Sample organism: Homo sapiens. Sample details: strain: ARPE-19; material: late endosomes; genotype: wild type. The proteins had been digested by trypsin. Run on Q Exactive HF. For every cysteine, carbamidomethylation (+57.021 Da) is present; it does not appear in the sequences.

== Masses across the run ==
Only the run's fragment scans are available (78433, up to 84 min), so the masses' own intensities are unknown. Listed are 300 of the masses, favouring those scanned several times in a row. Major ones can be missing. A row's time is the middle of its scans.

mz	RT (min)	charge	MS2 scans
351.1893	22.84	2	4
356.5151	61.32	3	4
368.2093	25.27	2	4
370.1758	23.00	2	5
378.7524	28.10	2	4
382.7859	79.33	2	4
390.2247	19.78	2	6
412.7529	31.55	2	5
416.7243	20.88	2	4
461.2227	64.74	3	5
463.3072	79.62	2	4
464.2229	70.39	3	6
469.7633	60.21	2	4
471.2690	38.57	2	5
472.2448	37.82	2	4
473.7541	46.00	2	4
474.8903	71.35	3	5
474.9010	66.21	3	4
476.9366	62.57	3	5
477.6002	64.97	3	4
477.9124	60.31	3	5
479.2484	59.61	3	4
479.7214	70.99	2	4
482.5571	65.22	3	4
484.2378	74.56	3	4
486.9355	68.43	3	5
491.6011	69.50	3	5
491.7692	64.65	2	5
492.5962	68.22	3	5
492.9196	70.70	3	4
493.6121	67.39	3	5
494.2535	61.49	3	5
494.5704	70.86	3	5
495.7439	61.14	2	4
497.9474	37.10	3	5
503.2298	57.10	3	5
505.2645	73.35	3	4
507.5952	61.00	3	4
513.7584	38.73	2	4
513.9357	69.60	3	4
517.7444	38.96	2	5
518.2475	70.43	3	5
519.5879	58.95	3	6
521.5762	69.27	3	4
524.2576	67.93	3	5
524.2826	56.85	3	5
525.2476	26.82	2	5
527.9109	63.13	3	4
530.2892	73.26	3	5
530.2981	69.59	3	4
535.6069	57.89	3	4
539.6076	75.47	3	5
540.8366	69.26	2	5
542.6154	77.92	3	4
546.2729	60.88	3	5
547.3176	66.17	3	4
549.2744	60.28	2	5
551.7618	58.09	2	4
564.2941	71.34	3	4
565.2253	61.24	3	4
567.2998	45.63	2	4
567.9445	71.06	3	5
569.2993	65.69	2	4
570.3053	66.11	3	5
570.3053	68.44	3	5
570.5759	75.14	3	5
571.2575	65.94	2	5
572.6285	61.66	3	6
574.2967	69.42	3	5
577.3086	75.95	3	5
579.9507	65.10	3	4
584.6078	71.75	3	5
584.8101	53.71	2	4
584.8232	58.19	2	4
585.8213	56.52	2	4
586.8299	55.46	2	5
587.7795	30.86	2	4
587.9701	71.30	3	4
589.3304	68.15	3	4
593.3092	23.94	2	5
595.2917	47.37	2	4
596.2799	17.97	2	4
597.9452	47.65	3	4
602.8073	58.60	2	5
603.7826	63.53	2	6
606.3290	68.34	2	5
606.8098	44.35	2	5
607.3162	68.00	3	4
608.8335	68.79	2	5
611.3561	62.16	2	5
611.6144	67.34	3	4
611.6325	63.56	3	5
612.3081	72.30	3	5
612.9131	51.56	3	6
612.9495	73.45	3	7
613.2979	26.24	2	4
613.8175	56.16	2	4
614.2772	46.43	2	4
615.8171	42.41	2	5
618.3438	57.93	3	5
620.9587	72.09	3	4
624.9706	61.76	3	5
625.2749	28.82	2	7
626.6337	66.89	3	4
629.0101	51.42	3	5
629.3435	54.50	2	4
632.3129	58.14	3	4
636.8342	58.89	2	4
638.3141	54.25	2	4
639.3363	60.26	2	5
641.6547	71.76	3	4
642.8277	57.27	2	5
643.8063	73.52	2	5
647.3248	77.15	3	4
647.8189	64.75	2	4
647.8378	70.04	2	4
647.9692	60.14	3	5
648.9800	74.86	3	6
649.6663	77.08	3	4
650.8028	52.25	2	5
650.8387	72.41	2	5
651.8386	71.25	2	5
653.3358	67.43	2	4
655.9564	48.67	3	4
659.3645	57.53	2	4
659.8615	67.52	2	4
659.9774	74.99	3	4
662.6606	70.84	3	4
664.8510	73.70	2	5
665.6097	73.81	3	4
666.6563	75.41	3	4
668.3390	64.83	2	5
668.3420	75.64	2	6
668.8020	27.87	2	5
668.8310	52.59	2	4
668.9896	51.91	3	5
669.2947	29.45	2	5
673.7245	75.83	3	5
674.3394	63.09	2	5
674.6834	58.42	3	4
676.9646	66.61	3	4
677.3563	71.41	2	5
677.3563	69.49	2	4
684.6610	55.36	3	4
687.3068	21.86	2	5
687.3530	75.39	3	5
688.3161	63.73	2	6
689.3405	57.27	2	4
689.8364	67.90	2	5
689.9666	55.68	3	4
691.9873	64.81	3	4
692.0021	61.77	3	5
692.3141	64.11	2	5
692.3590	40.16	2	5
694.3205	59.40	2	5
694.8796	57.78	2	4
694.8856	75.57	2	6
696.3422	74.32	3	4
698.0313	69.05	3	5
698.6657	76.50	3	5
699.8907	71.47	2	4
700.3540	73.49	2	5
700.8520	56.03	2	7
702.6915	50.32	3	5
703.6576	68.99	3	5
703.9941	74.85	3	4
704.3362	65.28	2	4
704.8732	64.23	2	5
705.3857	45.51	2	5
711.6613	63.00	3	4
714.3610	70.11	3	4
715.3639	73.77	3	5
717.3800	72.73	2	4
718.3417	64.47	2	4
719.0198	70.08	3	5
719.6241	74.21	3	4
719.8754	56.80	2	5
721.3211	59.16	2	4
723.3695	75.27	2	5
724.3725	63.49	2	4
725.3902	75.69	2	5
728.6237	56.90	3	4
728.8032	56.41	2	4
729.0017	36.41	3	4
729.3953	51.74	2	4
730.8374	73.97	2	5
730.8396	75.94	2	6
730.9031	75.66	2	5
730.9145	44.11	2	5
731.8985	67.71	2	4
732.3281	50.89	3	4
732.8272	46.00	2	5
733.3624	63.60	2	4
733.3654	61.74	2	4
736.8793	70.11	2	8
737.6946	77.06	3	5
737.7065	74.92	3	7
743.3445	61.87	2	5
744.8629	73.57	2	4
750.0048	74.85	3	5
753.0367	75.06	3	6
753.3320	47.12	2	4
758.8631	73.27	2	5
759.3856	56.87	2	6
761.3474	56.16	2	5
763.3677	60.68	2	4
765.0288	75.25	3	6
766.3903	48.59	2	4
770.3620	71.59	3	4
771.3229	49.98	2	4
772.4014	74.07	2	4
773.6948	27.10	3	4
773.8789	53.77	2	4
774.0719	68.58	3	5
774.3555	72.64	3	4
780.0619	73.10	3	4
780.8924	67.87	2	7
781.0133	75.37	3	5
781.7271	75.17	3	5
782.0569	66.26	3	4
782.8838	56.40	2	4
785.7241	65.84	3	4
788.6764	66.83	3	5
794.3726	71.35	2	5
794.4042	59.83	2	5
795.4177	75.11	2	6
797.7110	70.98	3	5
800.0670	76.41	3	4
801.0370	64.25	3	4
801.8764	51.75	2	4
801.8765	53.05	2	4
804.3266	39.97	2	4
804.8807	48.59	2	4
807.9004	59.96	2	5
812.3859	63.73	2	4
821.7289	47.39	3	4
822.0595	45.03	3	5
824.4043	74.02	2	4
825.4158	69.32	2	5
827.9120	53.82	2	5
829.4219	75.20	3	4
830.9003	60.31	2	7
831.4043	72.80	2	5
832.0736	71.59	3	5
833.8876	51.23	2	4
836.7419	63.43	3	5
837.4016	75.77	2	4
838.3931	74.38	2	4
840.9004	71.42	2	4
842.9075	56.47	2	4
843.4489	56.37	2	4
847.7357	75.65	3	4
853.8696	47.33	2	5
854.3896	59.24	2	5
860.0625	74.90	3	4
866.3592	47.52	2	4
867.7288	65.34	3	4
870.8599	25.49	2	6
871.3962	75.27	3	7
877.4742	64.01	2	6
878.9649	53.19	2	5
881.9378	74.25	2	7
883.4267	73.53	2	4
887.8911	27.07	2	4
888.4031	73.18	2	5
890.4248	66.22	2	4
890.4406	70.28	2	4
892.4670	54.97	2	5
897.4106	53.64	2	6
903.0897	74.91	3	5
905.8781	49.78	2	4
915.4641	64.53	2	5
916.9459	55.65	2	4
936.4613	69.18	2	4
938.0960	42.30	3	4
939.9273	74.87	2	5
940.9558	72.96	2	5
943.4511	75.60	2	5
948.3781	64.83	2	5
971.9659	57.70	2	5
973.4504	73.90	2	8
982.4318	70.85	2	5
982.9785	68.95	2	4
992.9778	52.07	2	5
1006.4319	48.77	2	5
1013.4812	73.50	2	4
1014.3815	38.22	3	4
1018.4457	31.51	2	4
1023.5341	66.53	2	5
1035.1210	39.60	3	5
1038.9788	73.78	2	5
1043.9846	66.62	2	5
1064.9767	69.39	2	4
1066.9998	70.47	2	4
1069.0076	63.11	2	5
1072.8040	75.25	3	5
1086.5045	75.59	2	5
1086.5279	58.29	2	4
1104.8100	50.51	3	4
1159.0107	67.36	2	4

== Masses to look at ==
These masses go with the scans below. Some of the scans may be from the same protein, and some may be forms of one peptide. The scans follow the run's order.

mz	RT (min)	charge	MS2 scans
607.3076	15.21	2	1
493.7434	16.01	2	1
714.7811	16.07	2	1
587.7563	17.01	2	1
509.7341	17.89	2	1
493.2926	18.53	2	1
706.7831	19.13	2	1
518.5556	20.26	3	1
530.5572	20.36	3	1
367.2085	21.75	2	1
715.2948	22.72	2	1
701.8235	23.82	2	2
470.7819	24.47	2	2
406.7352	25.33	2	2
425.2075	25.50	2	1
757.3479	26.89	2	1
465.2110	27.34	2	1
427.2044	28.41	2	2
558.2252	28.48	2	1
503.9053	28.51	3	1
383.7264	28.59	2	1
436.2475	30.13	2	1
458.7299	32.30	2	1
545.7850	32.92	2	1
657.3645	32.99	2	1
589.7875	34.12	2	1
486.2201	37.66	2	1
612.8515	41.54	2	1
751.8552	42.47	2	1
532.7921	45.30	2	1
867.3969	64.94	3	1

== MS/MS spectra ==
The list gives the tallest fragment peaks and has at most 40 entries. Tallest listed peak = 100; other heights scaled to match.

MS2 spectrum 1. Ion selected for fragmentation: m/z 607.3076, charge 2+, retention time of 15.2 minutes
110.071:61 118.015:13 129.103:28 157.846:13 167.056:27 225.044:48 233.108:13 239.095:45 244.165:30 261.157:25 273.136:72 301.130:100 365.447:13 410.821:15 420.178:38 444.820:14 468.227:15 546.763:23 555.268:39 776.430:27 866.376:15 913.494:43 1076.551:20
Suggested sequence: HYHTSAKQNK (0.90)
Protein: Ras-related protein Rab-21 (RAB21, Q9UL25)
Peaks accounted for:
110.071 61 immonium H
118.015 13 unassigned
129.103 28 y1-H2O
157.846 13 unassigned
167.056 27 unassigned
225.044 48 unassigned
233.108 13 unassigned
239.095 45 unassigned
244.165 30 unassigned
261.157 25 y2
273.136 72 a2
301.130 100 b2
365.447 13 unassigned
410.821 15 unassigned
420.178 38 b3-H2O
444.820 14 unassigned
468.227 15 b8-H2O++
546.763 23 unassigned
555.268 39 unassigned
776.430 27 y7
866.376 15 unassigned
913.494 43 y8
1076.551 20 y9

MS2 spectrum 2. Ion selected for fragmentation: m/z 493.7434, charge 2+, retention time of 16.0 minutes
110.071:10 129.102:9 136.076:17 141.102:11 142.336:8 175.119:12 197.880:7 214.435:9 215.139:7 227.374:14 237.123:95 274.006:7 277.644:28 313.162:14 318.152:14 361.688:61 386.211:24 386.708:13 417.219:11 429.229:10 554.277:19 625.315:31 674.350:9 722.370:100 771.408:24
Suggested sequence: TYPAHQNR (0.99)
Protein: WD repeat and FYVE domain-containing protein 1 (WDFY1, Q8IWB7)
Peaks accounted for:
110.071 10 immonium H
129.102 9 unassigned
136.076 17 immonium Y
141.102 11 unassigned
142.336 8 unassigned
175.119 12 y1
197.880 7 unassigned
214.435 9 unassigned
215.139 7 unassigned
227.374 14 unassigned
237.123 95 a2
274.006 7 unassigned
277.644 28 y4++
313.162 14 y5++
318.152 14 unassigned
361.688 61 y6++
386.211 24 unassigned
386.708 13 unassigned
417.219 11 y3
429.229 10 unassigned
554.277 19 y4
625.315 31 y5
674.350 9 unassigned
722.370 100 y6
771.408 24 unassigned

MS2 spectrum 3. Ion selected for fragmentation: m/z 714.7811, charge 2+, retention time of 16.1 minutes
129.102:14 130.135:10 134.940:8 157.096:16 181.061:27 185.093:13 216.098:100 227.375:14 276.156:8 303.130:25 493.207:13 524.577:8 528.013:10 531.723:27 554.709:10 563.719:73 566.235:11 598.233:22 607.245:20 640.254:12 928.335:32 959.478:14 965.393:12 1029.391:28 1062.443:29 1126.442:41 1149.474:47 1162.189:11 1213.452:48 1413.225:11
Suggested sequence: SQSPTCQM[Oxidation]CGEK (0.99)
Protein: Tetraspanin-31 (TSPAN31, Q12999)
Peaks accounted for:
129.102 14 y1-H2O
130.135 10 unassigned
134.940 8 unassigned
157.096 16 internal-SP-CO
181.061 27 unassigned
185.093 13 internal-SP
216.098 100 b2
227.375 14 unassigned
276.156 8 y2
303.130 25 b3
493.207 13 y4
524.577 8 unassigned
528.013 10 unassigned
531.723 27 y9-CH4SO++
554.709 10 y9-H2O++
563.719 73 y9++
566.235 11 unassigned
598.233 22 y10-H2O++
607.245 20 y10++
640.254 12 y5
928.335 32 y7
959.478 14 unassigned
965.393 12 unassigned
1029.391 28 y8
1062.443 29 y9-CH4SO
1126.442 41 y9
1149.474 47 y10-CH4SO
1162.189 11 unassigned
1213.452 48 y10
1413.225 11 unassigned

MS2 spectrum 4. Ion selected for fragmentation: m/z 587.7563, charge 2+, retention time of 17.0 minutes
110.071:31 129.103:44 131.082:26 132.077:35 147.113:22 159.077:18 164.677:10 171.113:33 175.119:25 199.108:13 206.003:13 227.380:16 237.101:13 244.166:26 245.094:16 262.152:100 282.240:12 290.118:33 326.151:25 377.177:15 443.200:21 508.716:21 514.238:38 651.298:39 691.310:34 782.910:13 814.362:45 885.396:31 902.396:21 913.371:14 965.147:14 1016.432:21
Suggested sequence: SAMAYHHDSR (0.99)
Protein: WD repeat and FYVE domain-containing protein 1 (WDFY1, Q8IWB7)
Peaks accounted for:
110.071 31 immonium H
129.103 44 unassigned
131.082 26 a2
132.077 35 unassigned
147.113 22 unassigned
159.077 18 b2
164.677 10 unassigned
171.113 33 unassigned
175.119 25 y1
199.108 13 unassigned
206.003 13 unassigned
227.380 16 unassigned
237.101 13 unassigned
244.166 26 unassigned
245.094 16 unassigned
262.152 100 y2
282.240 12 unassigned
290.118 33 b3
326.151 25 y5++
377.177 15 y3
443.200 21 y7++
508.716 21 y8++
514.238 38 y4
651.298 39 y5
691.310 34 unassigned
782.910 13 unassigned
814.362 45 y6
885.396 31 y7
902.396 21 unassigned
913.371 14 b8
965.147 14 unassigned
1016.432 21 y8

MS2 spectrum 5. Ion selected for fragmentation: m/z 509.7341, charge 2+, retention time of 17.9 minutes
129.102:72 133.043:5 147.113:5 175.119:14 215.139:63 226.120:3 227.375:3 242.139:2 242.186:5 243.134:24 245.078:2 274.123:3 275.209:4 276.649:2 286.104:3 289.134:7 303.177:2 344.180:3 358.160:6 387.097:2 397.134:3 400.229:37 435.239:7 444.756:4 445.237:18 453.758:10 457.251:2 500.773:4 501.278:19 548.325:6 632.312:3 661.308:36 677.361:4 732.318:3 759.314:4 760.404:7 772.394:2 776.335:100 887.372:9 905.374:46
Suggested sequence: LEDCTPQR (0.99)
Protein: Tetraspanin-6 (TSPAN6, O43657)
Peaks accounted for:
129.102 72 unassigned
133.043 5 immonium C(cam)
147.113 5 unassigned
175.119 14 y1
215.139 63 a2
226.120 3 internal-PQ
227.375 3 unassigned
242.139 2 y4-H2O++
242.186 5 unassigned
243.134 24 b2
245.078 2 internal-ED
274.123 3 unassigned
275.209 4 unassigned
276.649 2 unassigned
286.104 3 unassigned
289.134 7 unassigned
303.177 2 y2
344.180 3 unassigned
358.160 6 b3
387.097 2 unassigned
397.134 3 unassigned
400.229 37 y3
435.239 7 unassigned
444.756 4 unassigned
445.237 18 unassigned
453.758 10 unassigned
457.251 2 unassigned
500.773 4 unassigned
501.278 19 y4
548.325 6 unassigned
632.312 3 unassigned
661.308 36 y5
677.361 4 unassigned
732.318 3 unassigned
759.314 4 y6-NH3
760.404 7 unassigned
772.394 2 unassigned
776.335 100 y6
887.372 9 y7-H2O
905.374 46 y7

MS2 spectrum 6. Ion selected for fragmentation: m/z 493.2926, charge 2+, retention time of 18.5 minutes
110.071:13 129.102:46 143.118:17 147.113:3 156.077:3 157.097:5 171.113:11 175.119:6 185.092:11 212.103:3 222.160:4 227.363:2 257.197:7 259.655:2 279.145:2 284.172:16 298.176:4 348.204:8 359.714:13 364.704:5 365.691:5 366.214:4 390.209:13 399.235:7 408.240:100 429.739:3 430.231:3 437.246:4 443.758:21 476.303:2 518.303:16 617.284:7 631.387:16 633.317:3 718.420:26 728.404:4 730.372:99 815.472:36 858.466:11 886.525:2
Suggested sequence: VAPSLKSQR (0.99)
Protein: Protein ERGIC-53 (LMAN1, P49257)
Peaks accounted for:
110.071 13 unassigned
129.102 46 unassigned
143.118 17 a2
147.113 3 unassigned
156.077 3 unassigned
157.097 5 internal-PS-CO
171.113 11 b2
175.119 6 y1
185.092 11 internal-PS
212.103 3 unassigned
222.160 4 unassigned
227.363 2 unassigned
257.197 7 unassigned
259.655 2 y4++
279.145 2 unassigned
284.172 16 unassigned
298.176 4 internal-PSL
348.204 8 unassigned
359.714 13 y6++
364.704 5 unassigned
365.691 5 unassigned
366.214 4 unassigned
390.209 13 y3
399.235 7 y7-H2O++
408.240 100 y7++
429.739 3 unassigned
430.231 3 unassigned
437.246 4 unassigned
443.758 21 y8++
476.303 2 unassigned
518.303 16 y4
617.284 7 unassigned
631.387 16 y5
633.317 3 unassigned
718.420 26 y6
728.404 4 unassigned
730.372 99 unassigned
815.472 36 y7
858.466 11 unassigned
886.525 2 unassigned

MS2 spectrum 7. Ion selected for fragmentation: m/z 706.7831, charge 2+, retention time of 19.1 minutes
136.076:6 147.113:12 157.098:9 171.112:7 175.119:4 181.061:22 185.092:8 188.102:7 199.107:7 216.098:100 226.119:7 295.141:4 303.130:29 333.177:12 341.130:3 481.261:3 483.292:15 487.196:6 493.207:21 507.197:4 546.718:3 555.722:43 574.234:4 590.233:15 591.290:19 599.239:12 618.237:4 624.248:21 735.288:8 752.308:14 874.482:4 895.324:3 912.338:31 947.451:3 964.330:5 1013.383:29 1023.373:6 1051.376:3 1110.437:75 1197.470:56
Relative to scan 3, the neutral mass is about 16.00 Da lighter. Recurring here: that scan's b2, b3 and y4. Shifted by that mass, divided by the ion's charge: that scan's y5 to 624.248, y7 to 912.338, y8 to 1013.383, y9 to 1110.437, y9++ to 555.722.
Suggested sequence: SQSPTCQMCGEK (0.99)
Protein: Tetraspanin-31 (TSPAN31, Q12999)
Peaks accounted for:
136.076 6 unassigned
147.113 12 y1
157.098 9 internal-SP-CO
171.112 7 internal-PT-CO
175.119 4 unassigned
181.061 22 unassigned
185.092 8 internal-SP
188.102 7 a2
199.107 7 internal-PT
216.098 100 b2
226.119 7 unassigned
295.141 4 unassigned
303.130 29 b3
333.177 12 y3
341.130 3 unassigned
481.261 3 unassigned
483.292 15 unassigned
487.196 6 internal-PTCQ
493.207 21 y4
507.197 4 y8++
546.718 3 y9-H2O++
555.722 43 y9++
574.234 4 unassigned
590.233 15 y10-H2O++
591.290 19 unassigned
599.239 12 y10++
618.237 4 internal-PTCQM
624.248 21 y5
735.288 8 unassigned
752.308 14 y6
874.482 4 unassigned
895.324 3 unassigned
912.338 31 y7
947.451 3 unassigned
964.330 5 unassigned
1013.383 29 y8
1023.373 6 unassigned
1051.376 3 unassigned
1110.437 75 y9
1197.470 56 y10

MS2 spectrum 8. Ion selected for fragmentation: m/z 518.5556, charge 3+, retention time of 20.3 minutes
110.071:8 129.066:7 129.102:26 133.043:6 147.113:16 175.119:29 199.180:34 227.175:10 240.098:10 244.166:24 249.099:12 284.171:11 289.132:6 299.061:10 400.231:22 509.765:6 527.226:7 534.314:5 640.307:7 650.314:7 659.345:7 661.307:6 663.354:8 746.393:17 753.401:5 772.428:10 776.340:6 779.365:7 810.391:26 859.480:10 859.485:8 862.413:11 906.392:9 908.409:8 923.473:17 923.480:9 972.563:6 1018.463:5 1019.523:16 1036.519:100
Against scan 5, this peptide measures about 535.19 Da heavier. Recurring here: scan 5's y1, y3, y5 and y6.
Suggested sequence: SCCKLEDCTPQR (0.90)
Protein: Tetraspanin-6 (TSPAN6, O43657)
Peaks accounted for:
110.071 8 unassigned
129.066 7 unassigned
129.102 26 unassigned
133.043 6 immonium C(cam)
147.113 16 unassigned
175.119 29 y1
199.180 34 unassigned
227.175 10 unassigned
240.098 10 unassigned
244.166 24 unassigned
249.099 12 unassigned
284.171 11 unassigned
289.132 6 unassigned
299.061 10 unassigned
400.231 22 y3
509.765 6 unassigned
527.226 7 unassigned
534.314 5 unassigned
640.307 7 unassigned
650.314 7 unassigned
659.345 7 unassigned
661.307 6 y5
663.354 8 unassigned
746.393 17 unassigned
753.401 5 unassigned
772.428 10 unassigned
776.340 6 y6
779.365 7 unassigned
810.391 26 unassigned
859.480 10 unassigned
859.485 8 unassigned
862.413 11 unassigned
906.392 9 unassigned
908.409 8 unassigned
923.473 17 unassigned
923.480 9 unassigned
972.563 6 unassigned
1018.463 5 y8
1019.523 16 unassigned
1036.519 100 unassigned

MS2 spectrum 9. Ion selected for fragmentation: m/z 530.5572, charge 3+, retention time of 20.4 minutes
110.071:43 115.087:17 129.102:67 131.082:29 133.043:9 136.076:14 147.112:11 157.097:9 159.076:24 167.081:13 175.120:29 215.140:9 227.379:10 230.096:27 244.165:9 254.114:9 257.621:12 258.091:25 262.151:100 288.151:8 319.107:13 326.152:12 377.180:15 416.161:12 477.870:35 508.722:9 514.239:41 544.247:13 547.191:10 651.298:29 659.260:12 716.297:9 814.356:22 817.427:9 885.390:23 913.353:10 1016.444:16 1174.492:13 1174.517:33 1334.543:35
Compared with scan 4, the neutral mass is about 415.15 Da heavier. The peaks in common include that scan's y3, y4, y5, y5++, y6, y7, y8 and y8++.
Suggested sequence: ASPCSAMAYHHDSR (0.99)
Protein: WD repeat and FYVE domain-containing protein 1 (WDFY1, Q8IWB7)
Peaks accounted for:
110.071 43 immonium H
115.087 17 unassigned
129.102 67 unassigned
131.082 29 a2
133.043 9 immonium C(cam)
136.076 14 immonium Y
147.112 11 unassigned
157.097 9 unassigned
159.076 24 b2
167.081 13 unassigned
175.120 29 y1
215.140 9 unassigned
227.379 10 unassigned
230.096 27 internal-PC-CO
244.165 9 unassigned
254.114 9 unassigned
257.621 12 y4++
258.091 25 internal-PC
262.151 100 y2
288.151 8 unassigned
319.107 13 internal-CSA
326.152 12 y5++
377.180 15 y3
416.161 12 b4
477.870 35 y12+++
508.722 9 y8++
514.239 41 y4
544.247 13 y9++
547.191 10 unassigned
651.298 29 y5
659.260 12 y11-NH3++
716.297 9 y12++
814.356 22 y6
817.427 9 unassigned
885.390 23 y7
913.353 10 unassigned
1016.444 16 y8
1174.492 13 unassigned
1174.517 33 y10
1334.543 35 y11

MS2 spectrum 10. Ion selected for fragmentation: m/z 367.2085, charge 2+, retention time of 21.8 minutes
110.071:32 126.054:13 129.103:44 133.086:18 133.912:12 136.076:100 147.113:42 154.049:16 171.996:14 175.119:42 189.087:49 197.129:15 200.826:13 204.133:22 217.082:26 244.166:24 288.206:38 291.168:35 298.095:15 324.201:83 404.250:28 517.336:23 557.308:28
Suggested sequence: SEILSGK (0.99)
Protein: Tyrosine-protein phosphatase non-receptor type 9 (PTPN9, P43378)
Peaks accounted for:
110.071 32 unassigned
126.054 13 unassigned
129.103 44 y1-H2O
133.086 18 unassigned
133.912 12 unassigned
136.076 100 unassigned
147.113 42 y1
154.049 16 unassigned
171.996 14 unassigned
175.119 42 unassigned
189.087 49 a2
197.129 15 unassigned
200.826 13 unassigned
204.133 22 y2
217.082 26 b2
244.166 24 unassigned
288.206 38 unassigned
291.168 35 y3
298.095 15 unassigned
324.201 83 unassigned
404.250 28 y4
517.336 23 y5
557.308 28 unassigned

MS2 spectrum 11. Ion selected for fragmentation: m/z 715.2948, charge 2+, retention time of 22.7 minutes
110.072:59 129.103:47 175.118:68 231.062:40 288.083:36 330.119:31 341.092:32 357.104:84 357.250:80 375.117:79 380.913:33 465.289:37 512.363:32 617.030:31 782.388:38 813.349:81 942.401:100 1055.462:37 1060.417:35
Suggested sequence: [Formyl]-SDGSLEDGDDVHR (0.80); else S[Formyl]DGSLEDGDDVHR (0.05)
The site of the modification is ambiguous.
Protein: Serine incorporator 1 (SERINC1, Q9NRX5)
Peaks accounted for (best match):
110.072 59 immonium H
129.103 47 unassigned
175.118 68 y1
231.062 40 b2
288.083 36 b3
330.119 31 unassigned
341.092 32 unassigned
357.104 84 b4-H2O
357.250 80 unassigned
375.117 79 b4
380.913 33 unassigned
465.289 37 unassigned
512.363 32 unassigned
617.030 31 unassigned
782.388 38 unassigned
813.349 81 y7
942.401 100 y8
1055.462 37 y9
1060.417 35 unassigned

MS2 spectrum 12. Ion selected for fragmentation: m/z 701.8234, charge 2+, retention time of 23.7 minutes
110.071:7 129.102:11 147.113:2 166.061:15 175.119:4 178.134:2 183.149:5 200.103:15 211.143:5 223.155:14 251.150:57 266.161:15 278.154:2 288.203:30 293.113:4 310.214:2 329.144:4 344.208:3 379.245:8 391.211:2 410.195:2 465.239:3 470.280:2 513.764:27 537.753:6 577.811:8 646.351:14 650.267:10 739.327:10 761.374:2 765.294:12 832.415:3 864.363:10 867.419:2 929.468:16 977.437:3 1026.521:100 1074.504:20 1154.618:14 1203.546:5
Suggested sequence: AQEPLVDGCSGGGR (0.99)
Protein: Endoplasmic reticulum metallopeptidase 1 (ERMP1, Q7Z2K6)
Peaks accounted for:
110.071 7 unassigned
129.102 11 unassigned
147.113 2 unassigned
166.061 15 unassigned
175.119 4 y1
178.134 2 unassigned
183.149 5 unassigned
200.103 15 b2
211.143 5 unassigned
223.155 14 unassigned
251.150 57 unassigned
266.161 15 unassigned
278.154 2 unassigned
288.203 30 unassigned
293.113 4 unassigned
310.214 2 unassigned
329.144 4 b3
344.208 3 unassigned
379.245 8 unassigned
391.211 2 unassigned
410.195 2 unassigned
465.239 3 unassigned
470.280 2 unassigned
513.764 27 unassigned
537.753 6 y11++
577.811 8 unassigned
646.351 14 unassigned
650.267 10 y7
739.327 10 unassigned
761.374 2 unassigned
765.294 12 y8
832.415 3 unassigned
864.363 10 y9
867.419 2 unassigned
929.468 16 unassigned
977.437 3 unassigned
1026.521 100 unassigned
1074.504 20 y11
1154.618 14 unassigned
1203.546 5 y12

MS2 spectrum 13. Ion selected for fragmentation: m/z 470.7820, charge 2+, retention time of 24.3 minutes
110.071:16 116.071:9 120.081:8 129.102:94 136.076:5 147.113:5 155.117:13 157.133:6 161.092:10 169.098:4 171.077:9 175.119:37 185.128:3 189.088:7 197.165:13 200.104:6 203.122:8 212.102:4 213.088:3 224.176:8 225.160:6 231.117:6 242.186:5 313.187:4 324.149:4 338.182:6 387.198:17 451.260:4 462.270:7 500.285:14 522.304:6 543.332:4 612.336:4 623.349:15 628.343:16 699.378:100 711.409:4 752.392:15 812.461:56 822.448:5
Suggested sequence: KLAQLPDR (0.99)
Protein: Vesicle-trafficking protein SEC22a (SEC22A, Q96IW7)
Peaks accounted for:
110.071 16 unassigned
116.071 9 unassigned
120.081 8 unassigned
129.102 94 unassigned
136.076 5 unassigned
147.113 5 unassigned
155.117 13 unassigned
157.133 6 internal-LA-CO
161.092 10 unassigned
169.098 4 unassigned
171.077 9 unassigned
175.119 37 y1
185.128 3 internal-LA
189.088 7 unassigned
197.165 13 unassigned
200.104 6 internal-AQ
203.122 8 unassigned
212.102 4 unassigned
213.088 3 internal-PD
224.176 8 b2-H2O
225.160 6 b2-NH3
231.117 6 unassigned
242.186 5 b2
313.187 4 internal-LAQ
324.149 4 unassigned
338.182 6 unassigned
387.198 17 y3
451.260 4 unassigned
462.270 7 prec-NH3++
500.285 14 y4
522.304 6 unassigned
543.332 4 unassigned
612.336 4 unassigned
623.349 15 unassigned
628.343 16 y5
699.378 100 y6
711.409 4 unassigned
752.392 15 unassigned
812.461 56 y7
822.448 5 unassigned

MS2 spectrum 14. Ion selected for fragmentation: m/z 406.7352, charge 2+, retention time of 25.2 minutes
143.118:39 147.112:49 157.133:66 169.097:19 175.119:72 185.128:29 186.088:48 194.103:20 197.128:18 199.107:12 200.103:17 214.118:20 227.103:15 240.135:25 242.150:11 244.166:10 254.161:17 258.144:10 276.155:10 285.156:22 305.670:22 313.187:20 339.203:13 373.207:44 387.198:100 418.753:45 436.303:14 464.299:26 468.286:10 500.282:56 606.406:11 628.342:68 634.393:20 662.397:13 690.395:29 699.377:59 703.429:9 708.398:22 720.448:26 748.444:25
Against scan 13, the neutral mass is about 128.09 Da lighter. Recurring here: scan 13's y1, y3, y4, y5 and y6.
Suggested sequence: LAQLPDR (0.98)
Protein: Vesicle-trafficking protein SEC22a (SEC22A, Q96IW7)
Peaks accounted for:
143.118 39 unassigned
147.112 49 unassigned
157.133 66 a2
169.097 19 unassigned
175.119 72 y1
185.128 29 b2
186.088 48 unassigned
194.103 20 unassigned
197.128 18 unassigned
199.107 12 unassigned
200.103 17 internal-AQ
214.118 20 unassigned
227.103 15 unassigned
240.135 25 unassigned
242.150 11 internal-QL
244.166 10 unassigned
254.161 17 unassigned
258.144 10 unassigned
276.155 10 unassigned
285.156 22 unassigned
305.670 22 y5-H2O++
313.187 20 b3
339.203 13 internal-QLP
373.207 44 unassigned
387.198 100 y3
418.753 45 unassigned
436.303 14 unassigned
464.299 26 unassigned
468.286 10 unassigned
500.282 56 y4
606.406 11 unassigned
628.342 68 y5
634.393 20 unassigned
662.397 13 unassigned
690.395 29 unassigned
699.377 59 y6
703.429 9 unassigned
708.398 22 unassigned
720.448 26 unassigned
748.444 25 unassigned

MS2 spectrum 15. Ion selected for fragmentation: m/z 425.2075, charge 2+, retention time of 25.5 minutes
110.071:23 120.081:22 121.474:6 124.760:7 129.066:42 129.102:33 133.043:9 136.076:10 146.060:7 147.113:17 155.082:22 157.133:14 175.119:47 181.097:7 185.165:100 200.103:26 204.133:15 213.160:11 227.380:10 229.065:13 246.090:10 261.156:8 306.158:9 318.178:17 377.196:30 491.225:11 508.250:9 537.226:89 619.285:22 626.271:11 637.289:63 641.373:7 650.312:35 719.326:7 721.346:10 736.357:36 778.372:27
Suggested sequence: AGALCAMR (0.99)
Protein: HEAT repeat-containing protein 5B (HEATR5B, Q9P2D3)
Peaks accounted for:
110.071 23 unassigned
120.081 22 unassigned
121.474 6 unassigned
124.760 7 unassigned
129.066 42 b2
129.102 33 unassigned
133.043 9 immonium C(cam)
136.076 10 unassigned
146.060 7 unassigned
147.113 17 unassigned
155.082 22 unassigned
157.133 14 unassigned
175.119 47 y1
181.097 7 unassigned
185.165 100 unassigned
200.103 26 b3
204.133 15 unassigned
213.160 11 unassigned
227.380 10 unassigned
229.065 13 unassigned
246.090 10 unassigned
261.156 8 unassigned
306.158 9 y2
318.178 17 unassigned
377.196 30 y3
491.225 11 unassigned
508.250 9 unassigned
537.226 89 y4
619.285 22 unassigned
626.271 11 unassigned
637.289 63 unassigned
641.373 7 unassigned
650.312 35 y5
719.326 7 unassigned
721.346 10 y6
736.357 36 unassigned
778.372 27 y7

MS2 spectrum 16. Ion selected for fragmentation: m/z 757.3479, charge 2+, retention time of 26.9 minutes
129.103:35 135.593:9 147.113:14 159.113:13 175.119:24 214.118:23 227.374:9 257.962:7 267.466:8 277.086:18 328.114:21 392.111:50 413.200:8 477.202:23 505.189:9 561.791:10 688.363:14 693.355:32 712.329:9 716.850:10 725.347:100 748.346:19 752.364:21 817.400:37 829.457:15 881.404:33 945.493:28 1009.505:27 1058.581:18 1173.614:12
Suggested sequence: M[Oxidation]EDIKESIETM[Oxidation]R (0.99)
Protein: Transmembrane emp24 domain-containing protein 1 (TMED1, Q13445)
Peaks accounted for:
129.103 35 unassigned
135.593 9 unassigned
147.113 14 unassigned
159.113 13 unassigned
175.119 24 y1
214.118 23 unassigned
227.374 9 unassigned
257.962 7 unassigned
267.466 8 unassigned
277.086 18 b2
328.114 21 b3-CH4SO
392.111 50 b3
413.200 8 unassigned
477.202 23 a4
505.189 9 b4
561.791 10 y9++
688.363 14 y6-CH4SO
693.355 32 unassigned
712.329 9 unassigned
716.850 10 unassigned
725.347 100 prec-CH4SO++
748.346 19 prec-H2O++
752.364 21 y6
817.400 37 y7-CH4SO
829.457 15 unassigned
881.404 33 y7
945.493 28 unassigned
1009.505 27 y8
1058.581 18 y9-CH4SO
1173.614 12 y10-CH4SO

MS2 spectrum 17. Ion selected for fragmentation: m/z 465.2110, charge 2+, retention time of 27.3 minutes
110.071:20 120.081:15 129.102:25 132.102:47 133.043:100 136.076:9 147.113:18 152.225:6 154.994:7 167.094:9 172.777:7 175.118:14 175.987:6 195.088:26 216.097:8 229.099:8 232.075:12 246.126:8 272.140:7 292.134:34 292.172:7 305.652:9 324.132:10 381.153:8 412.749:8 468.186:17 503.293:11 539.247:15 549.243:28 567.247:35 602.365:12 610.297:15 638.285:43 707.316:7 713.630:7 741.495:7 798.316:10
Suggested sequence: GHEGSVACL (0.99)
Protein: WD repeat and FYVE domain-containing protein 1 (WDFY1, Q8IWB7)
Peaks accounted for:
110.071 20 immonium H
120.081 15 unassigned
129.102 25 unassigned
132.102 47 y1
133.043 100 immonium C(cam)
136.076 9 unassigned
147.113 18 unassigned
152.225 6 unassigned
154.994 7 unassigned
167.094 9 a2
172.777 7 unassigned
175.118 14 unassigned
175.987 6 unassigned
195.088 26 b2
216.097 8 unassigned
229.099 8 unassigned
232.075 12 internal-AC
246.126 8 unassigned
272.140 7 unassigned
292.134 34 y2
292.172 7 unassigned
305.652 9 unassigned
324.132 10 b3
381.153 8 b4
412.749 8 unassigned
468.186 17 b5
503.293 11 unassigned
539.247 15 unassigned
549.243 28 b6-H2O
567.247 35 b6
602.365 12 unassigned
610.297 15 a7
638.285 43 b7
707.316 7 unassigned
713.630 7 unassigned
741.495 7 unassigned
798.316 10 b8

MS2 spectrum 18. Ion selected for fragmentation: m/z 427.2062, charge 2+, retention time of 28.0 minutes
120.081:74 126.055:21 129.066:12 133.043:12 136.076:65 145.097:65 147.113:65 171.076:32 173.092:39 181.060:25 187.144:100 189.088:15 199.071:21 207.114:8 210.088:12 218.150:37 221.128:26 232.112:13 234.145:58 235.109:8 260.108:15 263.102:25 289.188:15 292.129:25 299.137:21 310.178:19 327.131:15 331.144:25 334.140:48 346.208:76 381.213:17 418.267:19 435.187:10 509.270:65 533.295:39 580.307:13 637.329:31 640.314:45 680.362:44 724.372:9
Suggested sequence: ESGAYGAAK (0.99)
Protein: Synaptogyrin-2 (SYNGR2, O43760)
Peaks accounted for:
120.081 74 unassigned
126.055 21 unassigned
129.066 12 unassigned
133.043 12 unassigned
136.076 65 immonium Y
145.097 65 unassigned
147.113 65 y1
171.076 32 unassigned
173.092 39 unassigned
181.060 25 unassigned
187.144 100 unassigned
189.088 15 a2
199.071 21 b2-H2O
207.114 8 unassigned
210.088 12 unassigned
218.150 37 y2
221.128 26 unassigned
232.112 13 unassigned
234.145 58 unassigned
235.109 8 unassigned
260.108 15 unassigned
263.102 25 unassigned
289.188 15 y3
292.129 25 internal-GAY
299.137 21 unassigned
310.178 19 unassigned
327.131 15 b4-H2O
331.144 25 unassigned
334.140 48 unassigned
346.208 76 y4
381.213 17 unassigned
418.267 19 unassigned
435.187 10 unassigned
509.270 65 y5
533.295 39 unassigned
580.307 13 y6
637.329 31 y7
640.314 45 unassigned
680.362 44 unassigned
724.372 9 unassigned

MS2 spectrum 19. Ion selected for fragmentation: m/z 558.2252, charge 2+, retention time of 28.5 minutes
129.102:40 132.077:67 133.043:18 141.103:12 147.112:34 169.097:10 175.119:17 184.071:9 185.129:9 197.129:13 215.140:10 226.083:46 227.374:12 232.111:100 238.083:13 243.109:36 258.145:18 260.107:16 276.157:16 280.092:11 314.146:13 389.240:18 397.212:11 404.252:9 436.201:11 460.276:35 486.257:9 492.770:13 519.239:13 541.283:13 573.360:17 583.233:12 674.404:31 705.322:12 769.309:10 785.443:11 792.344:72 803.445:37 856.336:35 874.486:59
Suggested sequence: CVSWM[Oxidation]CTR (0.99)
Protein: WD repeat and FYVE domain-containing protein 1 (WDFY1, Q8IWB7)
Peaks accounted for:
129.102 40 unassigned
132.077 67 unassigned
133.043 18 a1
141.103 12 unassigned
147.112 34 unassigned
169.097 10 unassigned
175.119 17 y1
184.071 9 unassigned
185.129 9 unassigned
197.129 13 unassigned
215.140 10 unassigned
226.083 46 unassigned
227.374 12 unassigned
232.111 100 a2
238.083 13 unassigned
243.109 36 unassigned
258.145 18 unassigned
260.107 16 b2
276.157 16 unassigned
280.092 11 unassigned
314.146 13 unassigned
389.240 18 unassigned
397.212 11 unassigned
404.252 9 unassigned
436.201 11 y3
460.276 35 unassigned
486.257 9 unassigned
492.770 13 unassigned
519.239 13 unassigned
541.283 13 unassigned
573.360 17 unassigned
583.233 12 y4
674.404 31 unassigned
705.322 12 unassigned
769.309 10 y5
785.443 11 unassigned
792.344 72 y6-CH4SO
803.445 37 unassigned
856.336 35 y6
874.486 59 unassigned

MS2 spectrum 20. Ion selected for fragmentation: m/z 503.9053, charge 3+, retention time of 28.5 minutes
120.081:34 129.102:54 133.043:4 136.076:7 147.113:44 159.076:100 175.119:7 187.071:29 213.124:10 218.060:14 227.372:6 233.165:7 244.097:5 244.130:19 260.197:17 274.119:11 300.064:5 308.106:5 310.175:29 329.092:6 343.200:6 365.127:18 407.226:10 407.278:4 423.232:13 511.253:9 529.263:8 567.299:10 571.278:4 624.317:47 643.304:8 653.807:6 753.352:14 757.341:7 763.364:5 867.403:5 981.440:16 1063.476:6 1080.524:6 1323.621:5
Suggested sequence: DADKVNNEGCFIK (0.99)
Protein: Tetraspanin-6 (TSPAN6, O43657)
Peaks accounted for:
120.081 34 immonium F
129.102 54 y1-H2O
133.043 4 immonium C(cam)
136.076 7 unassigned
147.113 44 y1
159.076 100 a2
175.119 7 unassigned
187.071 29 b2
213.124 10 unassigned
218.060 14 internal-GC
227.372 6 unassigned
233.165 7 unassigned
244.097 5 unassigned
244.130 19 internal-DK
260.197 17 y2
274.119 11 unassigned
300.064 5 unassigned
308.106 5 internal-CF
310.175 29 unassigned
329.092 6 unassigned
343.200 6 internal-DKV
365.127 18 internal-GCF
407.226 10 unassigned
407.278 4 unassigned
423.232 13 unassigned
511.253 9 b5-H2O
529.263 8 b5
567.299 10 y4
571.278 4 unassigned
624.317 47 y5
643.304 8 b6
653.807 6 y11-NH3++
753.352 14 y6
757.341 7 b7
763.364 5 unassigned
867.403 5 y7
981.440 16 y8
1063.476 6 y9-NH3
1080.524 6 y9
1323.621 5 y11

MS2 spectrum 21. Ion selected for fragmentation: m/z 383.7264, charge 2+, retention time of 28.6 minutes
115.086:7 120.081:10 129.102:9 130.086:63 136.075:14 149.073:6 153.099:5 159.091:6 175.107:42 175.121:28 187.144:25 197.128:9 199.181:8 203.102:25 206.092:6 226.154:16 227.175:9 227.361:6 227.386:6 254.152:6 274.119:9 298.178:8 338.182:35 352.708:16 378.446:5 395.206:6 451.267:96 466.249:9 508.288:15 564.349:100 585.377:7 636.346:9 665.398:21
Suggested sequence: KAGYAVR picked at isotope +2 (0.60)
Protein: Unconventional myosin-X (MYO10, Q9HD67), if the peptide is right
Peaks accounted for:
115.086 7 unassigned
120.081 10 unassigned
129.102 9 unassigned
130.086 63 unassigned
136.075 14 immonium Y
149.073 6 unassigned
153.099 5 unassigned
159.091 6 unassigned
175.107 42 unassigned
175.121 28 y1
187.144 25 unassigned
197.128 9 unassigned
199.181 8 unassigned
203.102 25 unassigned
206.092 6 unassigned
226.154 16 unassigned
227.175 9 unassigned
227.361 6 unassigned
227.386 6 unassigned
254.152 6 unassigned
274.119 9 unassigned
298.178 8 unassigned
338.182 35 unassigned
352.708 16 unassigned
378.446 5 unassigned
395.206 6 unassigned
451.267 96 unassigned
466.249 9 unassigned
508.288 15 y4
564.349 100 unassigned
585.377 7 unassigned
636.346 9 y6
665.398 21 unassigned

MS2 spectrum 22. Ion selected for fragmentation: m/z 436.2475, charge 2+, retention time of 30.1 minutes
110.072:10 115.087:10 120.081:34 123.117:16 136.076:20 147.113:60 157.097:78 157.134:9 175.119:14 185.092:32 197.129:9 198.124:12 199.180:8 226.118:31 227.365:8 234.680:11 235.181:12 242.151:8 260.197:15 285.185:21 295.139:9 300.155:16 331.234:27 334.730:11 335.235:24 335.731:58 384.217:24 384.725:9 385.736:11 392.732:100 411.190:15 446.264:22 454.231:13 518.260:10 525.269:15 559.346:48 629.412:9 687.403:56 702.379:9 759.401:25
Suggested sequence: SPQLDALK (0.99)
Protein: Endoplasmic reticulum metallopeptidase 1 (ERMP1, Q7Z2K6)
Peaks accounted for:
110.072 10 unassigned
115.087 10 unassigned
120.081 34 unassigned
123.117 16 unassigned
136.076 20 unassigned
147.113 60 y1
157.097 78 a2
157.134 9 unassigned
175.119 14 unassigned
185.092 32 b2
197.129 9 unassigned
198.124 12 internal-PQ-CO
199.180 8 unassigned
226.118 31 internal-PQ
227.365 8 unassigned
234.680 11 unassigned
235.181 12 unassigned
242.151 8 internal-QL
260.197 15 y2
285.185 21 unassigned
295.139 9 b3-H2O
300.155 16 internal-LDA
331.234 27 y3
334.730 11 unassigned
335.235 24 unassigned
335.731 58 unassigned
384.217 24 y7-NH3++
384.725 9 unassigned
385.736 11 unassigned
392.732 100 y7++
411.190 15 unassigned
446.264 22 y4
454.231 13 internal-PQLD
518.260 10 unassigned
525.269 15 internal-PQLDA
559.346 48 y5
629.412 9 unassigned
687.403 56 y6
702.379 9 unassigned
759.401 25 unassigned

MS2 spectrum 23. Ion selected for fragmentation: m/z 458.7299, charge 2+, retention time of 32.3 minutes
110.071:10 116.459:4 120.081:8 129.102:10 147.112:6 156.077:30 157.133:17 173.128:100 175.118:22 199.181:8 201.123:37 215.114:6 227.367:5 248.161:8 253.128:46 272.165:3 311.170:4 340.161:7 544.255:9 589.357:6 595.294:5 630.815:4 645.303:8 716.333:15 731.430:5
Suggested sequence: SLATGFSPH (0.99)
Protein: WD repeat and FYVE domain-containing protein 1 (WDFY1, Q8IWB7)
Peaks accounted for:
110.071 10 immonium H
116.459 4 unassigned
120.081 8 immonium F
129.102 10 unassigned
147.112 6 unassigned
156.077 30 y1
157.133 17 unassigned
173.128 100 a2
175.118 22 unassigned
199.181 8 unassigned
201.123 37 b2
215.114 6 unassigned
227.367 5 unassigned
248.161 8 unassigned
253.128 46 y2
272.165 3 b3
311.170 4 unassigned
340.161 7 y3
544.255 9 y5
589.357 6 unassigned
595.294 5 unassigned
630.815 4 unassigned
645.303 8 y6
716.333 15 y7
731.430 5 unassigned

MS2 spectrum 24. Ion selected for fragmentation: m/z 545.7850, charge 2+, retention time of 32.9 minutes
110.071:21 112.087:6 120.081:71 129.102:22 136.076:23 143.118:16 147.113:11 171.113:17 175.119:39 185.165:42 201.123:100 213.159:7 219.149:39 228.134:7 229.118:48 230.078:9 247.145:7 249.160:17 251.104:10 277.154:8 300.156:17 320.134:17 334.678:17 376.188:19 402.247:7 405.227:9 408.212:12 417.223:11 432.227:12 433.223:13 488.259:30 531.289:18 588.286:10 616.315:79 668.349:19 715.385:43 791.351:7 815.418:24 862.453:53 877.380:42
Suggested sequence: DIFVQAQNR (0.99)
Protein: Protein FAM234B (FAM234B, A2RU67)
Peaks accounted for:
110.071 21 unassigned
112.087 6 immonium R-NH3
120.081 71 immonium F
129.102 22 unassigned
136.076 23 unassigned
143.118 16 unassigned
147.113 11 unassigned
171.113 17 unassigned
175.119 39 y1
185.165 42 unassigned
201.123 100 a2
213.159 7 unassigned
219.149 39 internal-FV-CO
228.134 7 internal-VQ
229.118 48 b2
230.078 9 unassigned
247.145 7 internal-FV
249.160 17 unassigned
251.104 10 unassigned
277.154 8 unassigned
300.156 17 unassigned
320.134 17 unassigned
334.678 17 unassigned
376.188 19 b3
402.247 7 unassigned
405.227 9 unassigned
408.212 12 unassigned
417.223 11 y3
432.227 12 unassigned
433.223 13 unassigned
488.259 30 y4
531.289 18 unassigned
588.286 10 unassigned
616.315 79 y5
668.349 19 unassigned
715.385 43 y6
791.351 7 unassigned
815.418 24 unassigned
862.453 53 y7
877.380 42 unassigned

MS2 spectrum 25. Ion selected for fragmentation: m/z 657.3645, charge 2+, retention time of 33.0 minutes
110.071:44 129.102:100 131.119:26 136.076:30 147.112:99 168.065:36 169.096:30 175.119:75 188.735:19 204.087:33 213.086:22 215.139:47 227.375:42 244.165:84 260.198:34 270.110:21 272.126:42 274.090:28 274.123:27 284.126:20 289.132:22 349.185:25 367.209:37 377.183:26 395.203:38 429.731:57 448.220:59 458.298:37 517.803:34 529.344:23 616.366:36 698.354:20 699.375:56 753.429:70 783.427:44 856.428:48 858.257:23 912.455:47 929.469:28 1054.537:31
Suggested sequence: [Gln->pyro-Glu]-QPAPAIHSAPTIK (0.99)
Protein: HEAT repeat-containing protein 5B (HEATR5B, Q9P2D3)
Peaks accounted for:
110.071 44 immonium H
129.102 100 y1-H2O
131.119 26 unassigned
136.076 30 unassigned
147.112 99 y1
168.065 36 unassigned
169.096 30 unassigned
175.119 75 unassigned
188.735 19 unassigned
204.087 33 unassigned
213.086 22 unassigned
215.139 47 unassigned
227.375 42 unassigned
244.165 84 unassigned
260.198 34 y2
270.110 21 unassigned
272.126 42 unassigned
274.090 28 unassigned
274.123 27 unassigned
284.126 20 unassigned
289.132 22 unassigned
349.185 25 unassigned
367.209 37 unassigned
377.183 26 b4
395.203 38 unassigned
429.731 57 unassigned
448.220 59 b5
458.298 37 y4
517.803 34 y10++
529.344 23 y5
616.366 36 y6
698.354 20 b7
699.375 56 unassigned
753.429 70 y7
783.427 44 unassigned
856.428 48 b9
858.257 23 unassigned
912.455 47 unassigned
929.469 28 unassigned
1054.537 31 b11

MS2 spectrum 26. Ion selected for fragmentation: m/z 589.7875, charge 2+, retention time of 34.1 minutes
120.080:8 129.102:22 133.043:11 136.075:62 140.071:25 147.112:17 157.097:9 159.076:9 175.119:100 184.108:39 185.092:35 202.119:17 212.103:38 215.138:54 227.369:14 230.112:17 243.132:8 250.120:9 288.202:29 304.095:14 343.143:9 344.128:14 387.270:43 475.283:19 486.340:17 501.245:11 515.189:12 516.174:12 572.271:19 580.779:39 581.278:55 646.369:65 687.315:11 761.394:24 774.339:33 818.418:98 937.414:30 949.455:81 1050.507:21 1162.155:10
Suggested sequence: QTMGDCVVLR (0.99)
Protein: Transmembrane protein 115 (TMEM115, Q12893)
Peaks accounted for:
120.080 8 unassigned
129.102 22 unassigned
133.043 11 immonium C(cam)
136.075 62 unassigned
140.071 25 unassigned
147.112 17 unassigned
157.097 9 unassigned
159.076 9 unassigned
175.119 100 y1
184.108 39 unassigned
185.092 35 unassigned
202.119 17 a2
212.103 38 b2-H2O
215.138 54 unassigned
227.369 14 unassigned
230.112 17 b2
243.132 8 unassigned
250.120 9 unassigned
288.202 29 y2
304.095 14 internal-MGD
343.143 9 b3-H2O
344.128 14 b3-NH3
387.270 43 y3
475.283 19 unassigned
486.340 17 y4
501.245 11 unassigned
515.189 12 b5-H2O
516.174 12 b5-NH3
572.271 19 unassigned
580.779 39 prec-H2O++
581.278 55 prec-H2O++ isotope
646.369 65 y5
687.315 11 unassigned
761.394 24 y6
774.339 33 unassigned
818.418 98 y7
937.414 30 unassigned
949.455 81 y8
1050.507 21 y9
1162.155 10 unassigned

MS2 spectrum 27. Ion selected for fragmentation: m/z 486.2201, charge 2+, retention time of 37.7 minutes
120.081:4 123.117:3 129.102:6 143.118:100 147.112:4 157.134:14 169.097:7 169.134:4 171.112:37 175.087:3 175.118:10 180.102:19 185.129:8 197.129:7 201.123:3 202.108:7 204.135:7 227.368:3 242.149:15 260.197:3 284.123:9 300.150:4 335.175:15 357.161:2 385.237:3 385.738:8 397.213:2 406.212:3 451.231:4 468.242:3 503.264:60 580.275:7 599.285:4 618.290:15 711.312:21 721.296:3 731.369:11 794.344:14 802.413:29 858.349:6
Suggested sequence: IM[Oxidation]MEFER (0.85)
Protein: Charged multivesicular body protein 2a (CHMP2A, O43633)
Peaks accounted for:
120.081 4 immonium F
123.117 3 unassigned
129.102 6 unassigned
143.118 100 unassigned
147.112 4 unassigned
157.134 14 unassigned
169.097 7 unassigned
169.134 4 unassigned
171.112 37 unassigned
175.087 3 unassigned
175.118 10 y1
180.102 19 unassigned
185.129 8 unassigned
197.129 7 b2-CH4SO
201.123 3 unassigned
202.108 7 unassigned
204.135 7 unassigned
227.368 3 unassigned
242.149 15 unassigned
260.197 3 unassigned
284.123 9 unassigned
300.150 4 unassigned
335.175 15 unassigned
357.161 2 unassigned
385.237 3 unassigned
385.738 8 unassigned
397.213 2 unassigned
406.212 3 unassigned
451.231 4 y3
468.242 3 unassigned
503.264 60 unassigned
580.275 7 y4
599.285 4 unassigned
618.290 15 unassigned
711.312 21 y5
721.296 3 unassigned
731.369 11 unassigned
794.344 14 unassigned
802.413 29 unassigned
858.349 6 y6
Likely co-fragmented peptide: GIALDPAMGK/2 at m/z 486.76, with y1 147.112, b2 171.112, y2 204.135, b3 242.149, y3 335.175, y4 406.212, y5 503.264, y6 618.290, y8 802.413

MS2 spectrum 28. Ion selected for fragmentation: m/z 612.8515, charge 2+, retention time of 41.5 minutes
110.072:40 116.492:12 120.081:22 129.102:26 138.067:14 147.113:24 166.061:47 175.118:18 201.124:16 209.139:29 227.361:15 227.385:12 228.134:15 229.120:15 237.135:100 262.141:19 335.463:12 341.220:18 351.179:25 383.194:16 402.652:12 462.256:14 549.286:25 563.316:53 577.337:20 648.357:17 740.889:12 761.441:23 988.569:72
Suggested sequence: VHNLLVSSLDK (0.99)
Protein: HEAT repeat-containing protein 5B (HEATR5B, Q9P2D3)
Peaks accounted for:
110.072 40 immonium H
116.492 12 unassigned
120.081 22 unassigned
129.102 26 y1-H2O
138.067 14 unassigned
147.113 24 y1
166.061 47 unassigned
175.118 18 unassigned
201.124 16 internal-SL
209.139 29 a2
227.361 15 unassigned
227.385 12 unassigned
228.134 15 internal-NL
229.120 15 internal-LD
237.135 100 b2
262.141 19 y2
335.463 12 unassigned
341.220 18 internal-NLL
351.179 25 b3
383.194 16 unassigned
402.652 12 unassigned
462.256 14 y4
549.286 25 y5
563.316 53 y10++
577.337 20 unassigned
648.357 17 y6
740.889 12 unassigned
761.441 23 y7
988.569 72 y9

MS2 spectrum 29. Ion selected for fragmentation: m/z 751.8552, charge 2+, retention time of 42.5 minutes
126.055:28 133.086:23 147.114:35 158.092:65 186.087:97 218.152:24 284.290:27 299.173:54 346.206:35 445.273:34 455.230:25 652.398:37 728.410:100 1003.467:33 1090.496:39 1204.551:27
Suggested sequence: NALNSCDPWVQAK (0.99)
Protein: HEAT repeat-containing protein 5B (HEATR5B, Q9P2D3)
Peaks accounted for:
126.055 28 unassigned
133.086 23 unassigned
147.114 35 y1
158.092 65 a2
186.087 97 b2
218.152 24 y2
284.290 27 unassigned
299.173 54 b3
346.206 35 y3
445.273 34 y4
455.230 25 unassigned
652.398 37 unassigned
728.410 100 y6
1003.467 33 y8
1090.496 39 y9
1204.551 27 y10

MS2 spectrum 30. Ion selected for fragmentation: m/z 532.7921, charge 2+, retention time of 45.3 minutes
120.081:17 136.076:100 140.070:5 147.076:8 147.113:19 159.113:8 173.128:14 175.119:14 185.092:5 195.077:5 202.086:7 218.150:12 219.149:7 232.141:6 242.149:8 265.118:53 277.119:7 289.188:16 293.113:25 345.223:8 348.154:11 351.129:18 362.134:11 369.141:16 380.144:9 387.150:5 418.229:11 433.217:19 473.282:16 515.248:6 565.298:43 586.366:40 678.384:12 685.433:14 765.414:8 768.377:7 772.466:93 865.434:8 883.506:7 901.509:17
Suggested sequence: YESVLQLGR (0.99)
Protein: Arfaptin-2 (ARFIP2, P53365)
Peaks accounted for:
120.081 17 unassigned
136.076 100 immonium Y
140.070 5 unassigned
147.076 8 unassigned
147.113 19 unassigned
159.113 8 unassigned
173.128 14 unassigned
175.119 14 y1
185.092 5 unassigned
195.077 5 unassigned
202.086 7 unassigned
218.150 12 unassigned
219.149 7 unassigned
232.141 6 y2
242.149 8 internal-LQ
265.118 53 a2
277.119 7 unassigned
289.188 16 unassigned
293.113 25 b2
345.223 8 y3
348.154 11 unassigned
351.129 18 unassigned
362.134 11 b3-H2O
369.141 16 unassigned
380.144 9 b3
387.150 5 unassigned
418.229 11 unassigned
433.217 19 unassigned
473.282 16 y4
515.248 6 unassigned
565.298 43 unassigned
586.366 40 y5
678.384 12 unassigned
685.433 14 y6
765.414 8 unassigned
768.377 7 unassigned
772.466 93 y7
865.434 8 unassigned
883.506 7 y8-H2O
901.509 17 y8

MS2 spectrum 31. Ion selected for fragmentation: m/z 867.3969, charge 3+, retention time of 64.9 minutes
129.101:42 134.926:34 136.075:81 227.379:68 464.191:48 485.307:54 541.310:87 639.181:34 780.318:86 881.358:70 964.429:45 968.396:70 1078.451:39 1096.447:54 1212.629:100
Suggested sequence: VRDGLPLSASTDYEQSTGMQECR (0.90)
Protein: Vesicle-trafficking protein SEC22a (SEC22A, Q96IW7)
Peaks accounted for:
129.101 42 unassigned
134.926 34 unassigned
136.075 81 immonium Y
227.379 68 unassigned
464.191 48 y3
485.307 54 unassigned
541.310 87 b5
639.181 34 unassigned
780.318 86 y6
881.358 70 y7
964.429 45 unassigned
968.396 70 y8
1078.451 39 y9-H2O
1096.447 54 y9
1212.629 100 b12

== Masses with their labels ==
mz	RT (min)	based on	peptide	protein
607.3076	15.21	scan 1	HYHTSAKQNK	RAB21
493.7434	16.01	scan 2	TYPAHQNR	WDFY1
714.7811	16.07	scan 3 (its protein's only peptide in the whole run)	SQSPTCQM[Oxidation]CGEK	TSPAN31 (rests on one peptide)
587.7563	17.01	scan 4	SAMAYHHDSR	WDFY1
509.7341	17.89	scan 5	LEDCTPQR	TSPAN6
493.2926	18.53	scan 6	VAPSLKSQR	LMAN1
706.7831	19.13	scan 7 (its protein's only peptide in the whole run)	SQSPTCQMCGEK	TSPAN31 (rests on one peptide)
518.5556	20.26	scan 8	SCCKLEDCTPQR	TSPAN6
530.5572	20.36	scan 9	ASPCSAMAYHHDSR	WDFY1
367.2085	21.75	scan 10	SEILSGK	PTPN9
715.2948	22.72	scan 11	[Formyl]-SDGSLEDGDDVHR (site uncertain)	SERINC1
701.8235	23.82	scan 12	AQEPLVDGCSGGGR	ERMP1
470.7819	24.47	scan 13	KLAQLPDR	SEC22A
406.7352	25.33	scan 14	LAQLPDR	SEC22A
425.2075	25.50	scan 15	AGALCAMR	HEATR5B
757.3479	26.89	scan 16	M[Oxidation]EDIKESIETM[Oxidation]R	TMED1
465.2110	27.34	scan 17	GHEGSVACL	WDFY1
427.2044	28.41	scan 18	ESGAYGAAK	SYNGR2
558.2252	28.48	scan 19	CVSWM[Oxidation]CTR	WDFY1
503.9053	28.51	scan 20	DADKVNNEGCFIK	TSPAN6
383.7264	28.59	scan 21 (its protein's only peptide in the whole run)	KAGYAVR picked at isotope +2 (uncertain)	MYO10, if the peptide is right (rests on one peptide)
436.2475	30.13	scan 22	SPQLDALK	ERMP1
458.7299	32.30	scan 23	SLATGFSPH	WDFY1
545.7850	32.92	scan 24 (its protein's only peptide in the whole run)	DIFVQAQNR	FAM234B (rests on one peptide)
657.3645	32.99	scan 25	[Gln->pyro-Glu]-QPAPAIHSAPTIK	HEATR5B
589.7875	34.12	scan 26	QTMGDCVVLR	TMEM115
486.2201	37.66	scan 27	IM[Oxidation]MEFER	CHMP2A
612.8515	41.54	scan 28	VHNLLVSSLDK	HEATR5B
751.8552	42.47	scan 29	NALNSCDPWVQAK	HEATR5B
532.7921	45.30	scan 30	YESVLQLGR	ARFIP2
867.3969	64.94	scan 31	VRDGLPLSASTDYEQSTGMQECR	SEC22A

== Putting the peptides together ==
- Scans 2, 4, 9, 17, 19 and 23: 6 peptides of WD repeat and FYVE domain-containing protein 1 (WDFY1, Q8IWB7). These scans cover residues 68-81, 109-116, 137-144, 197-205 and 402-410 of its 410 residues.
- Scans 5, 8 and 20: 3 peptides of Tetraspanin-6 (TSPAN6, O43657). These scans cover residues 176-200 of its 245 residues.
- Scans 12 and 22: 2 peptides of Endoplasmic reticulum metallopeptidase 1 (ERMP1, Q7Z2K6). These scans cover residues 35-48 and 876-883 of its 904 residues.
- Scans 13, 14 and 31: 3 peptides of Vesicle-trafficking protein SEC22a (SEC22A, Q96IW7). These scans cover residues 12-34 and 43-50 of its 307 residues.
- Scans 15, 25, 28 and 29: 4 peptides of HEAT repeat-containing protein 5B (HEATR5B, Q9P2D3). These scans cover residues 612-619, 1388-1398, 1891-1903 and 2053-2065 of its 2071 residues.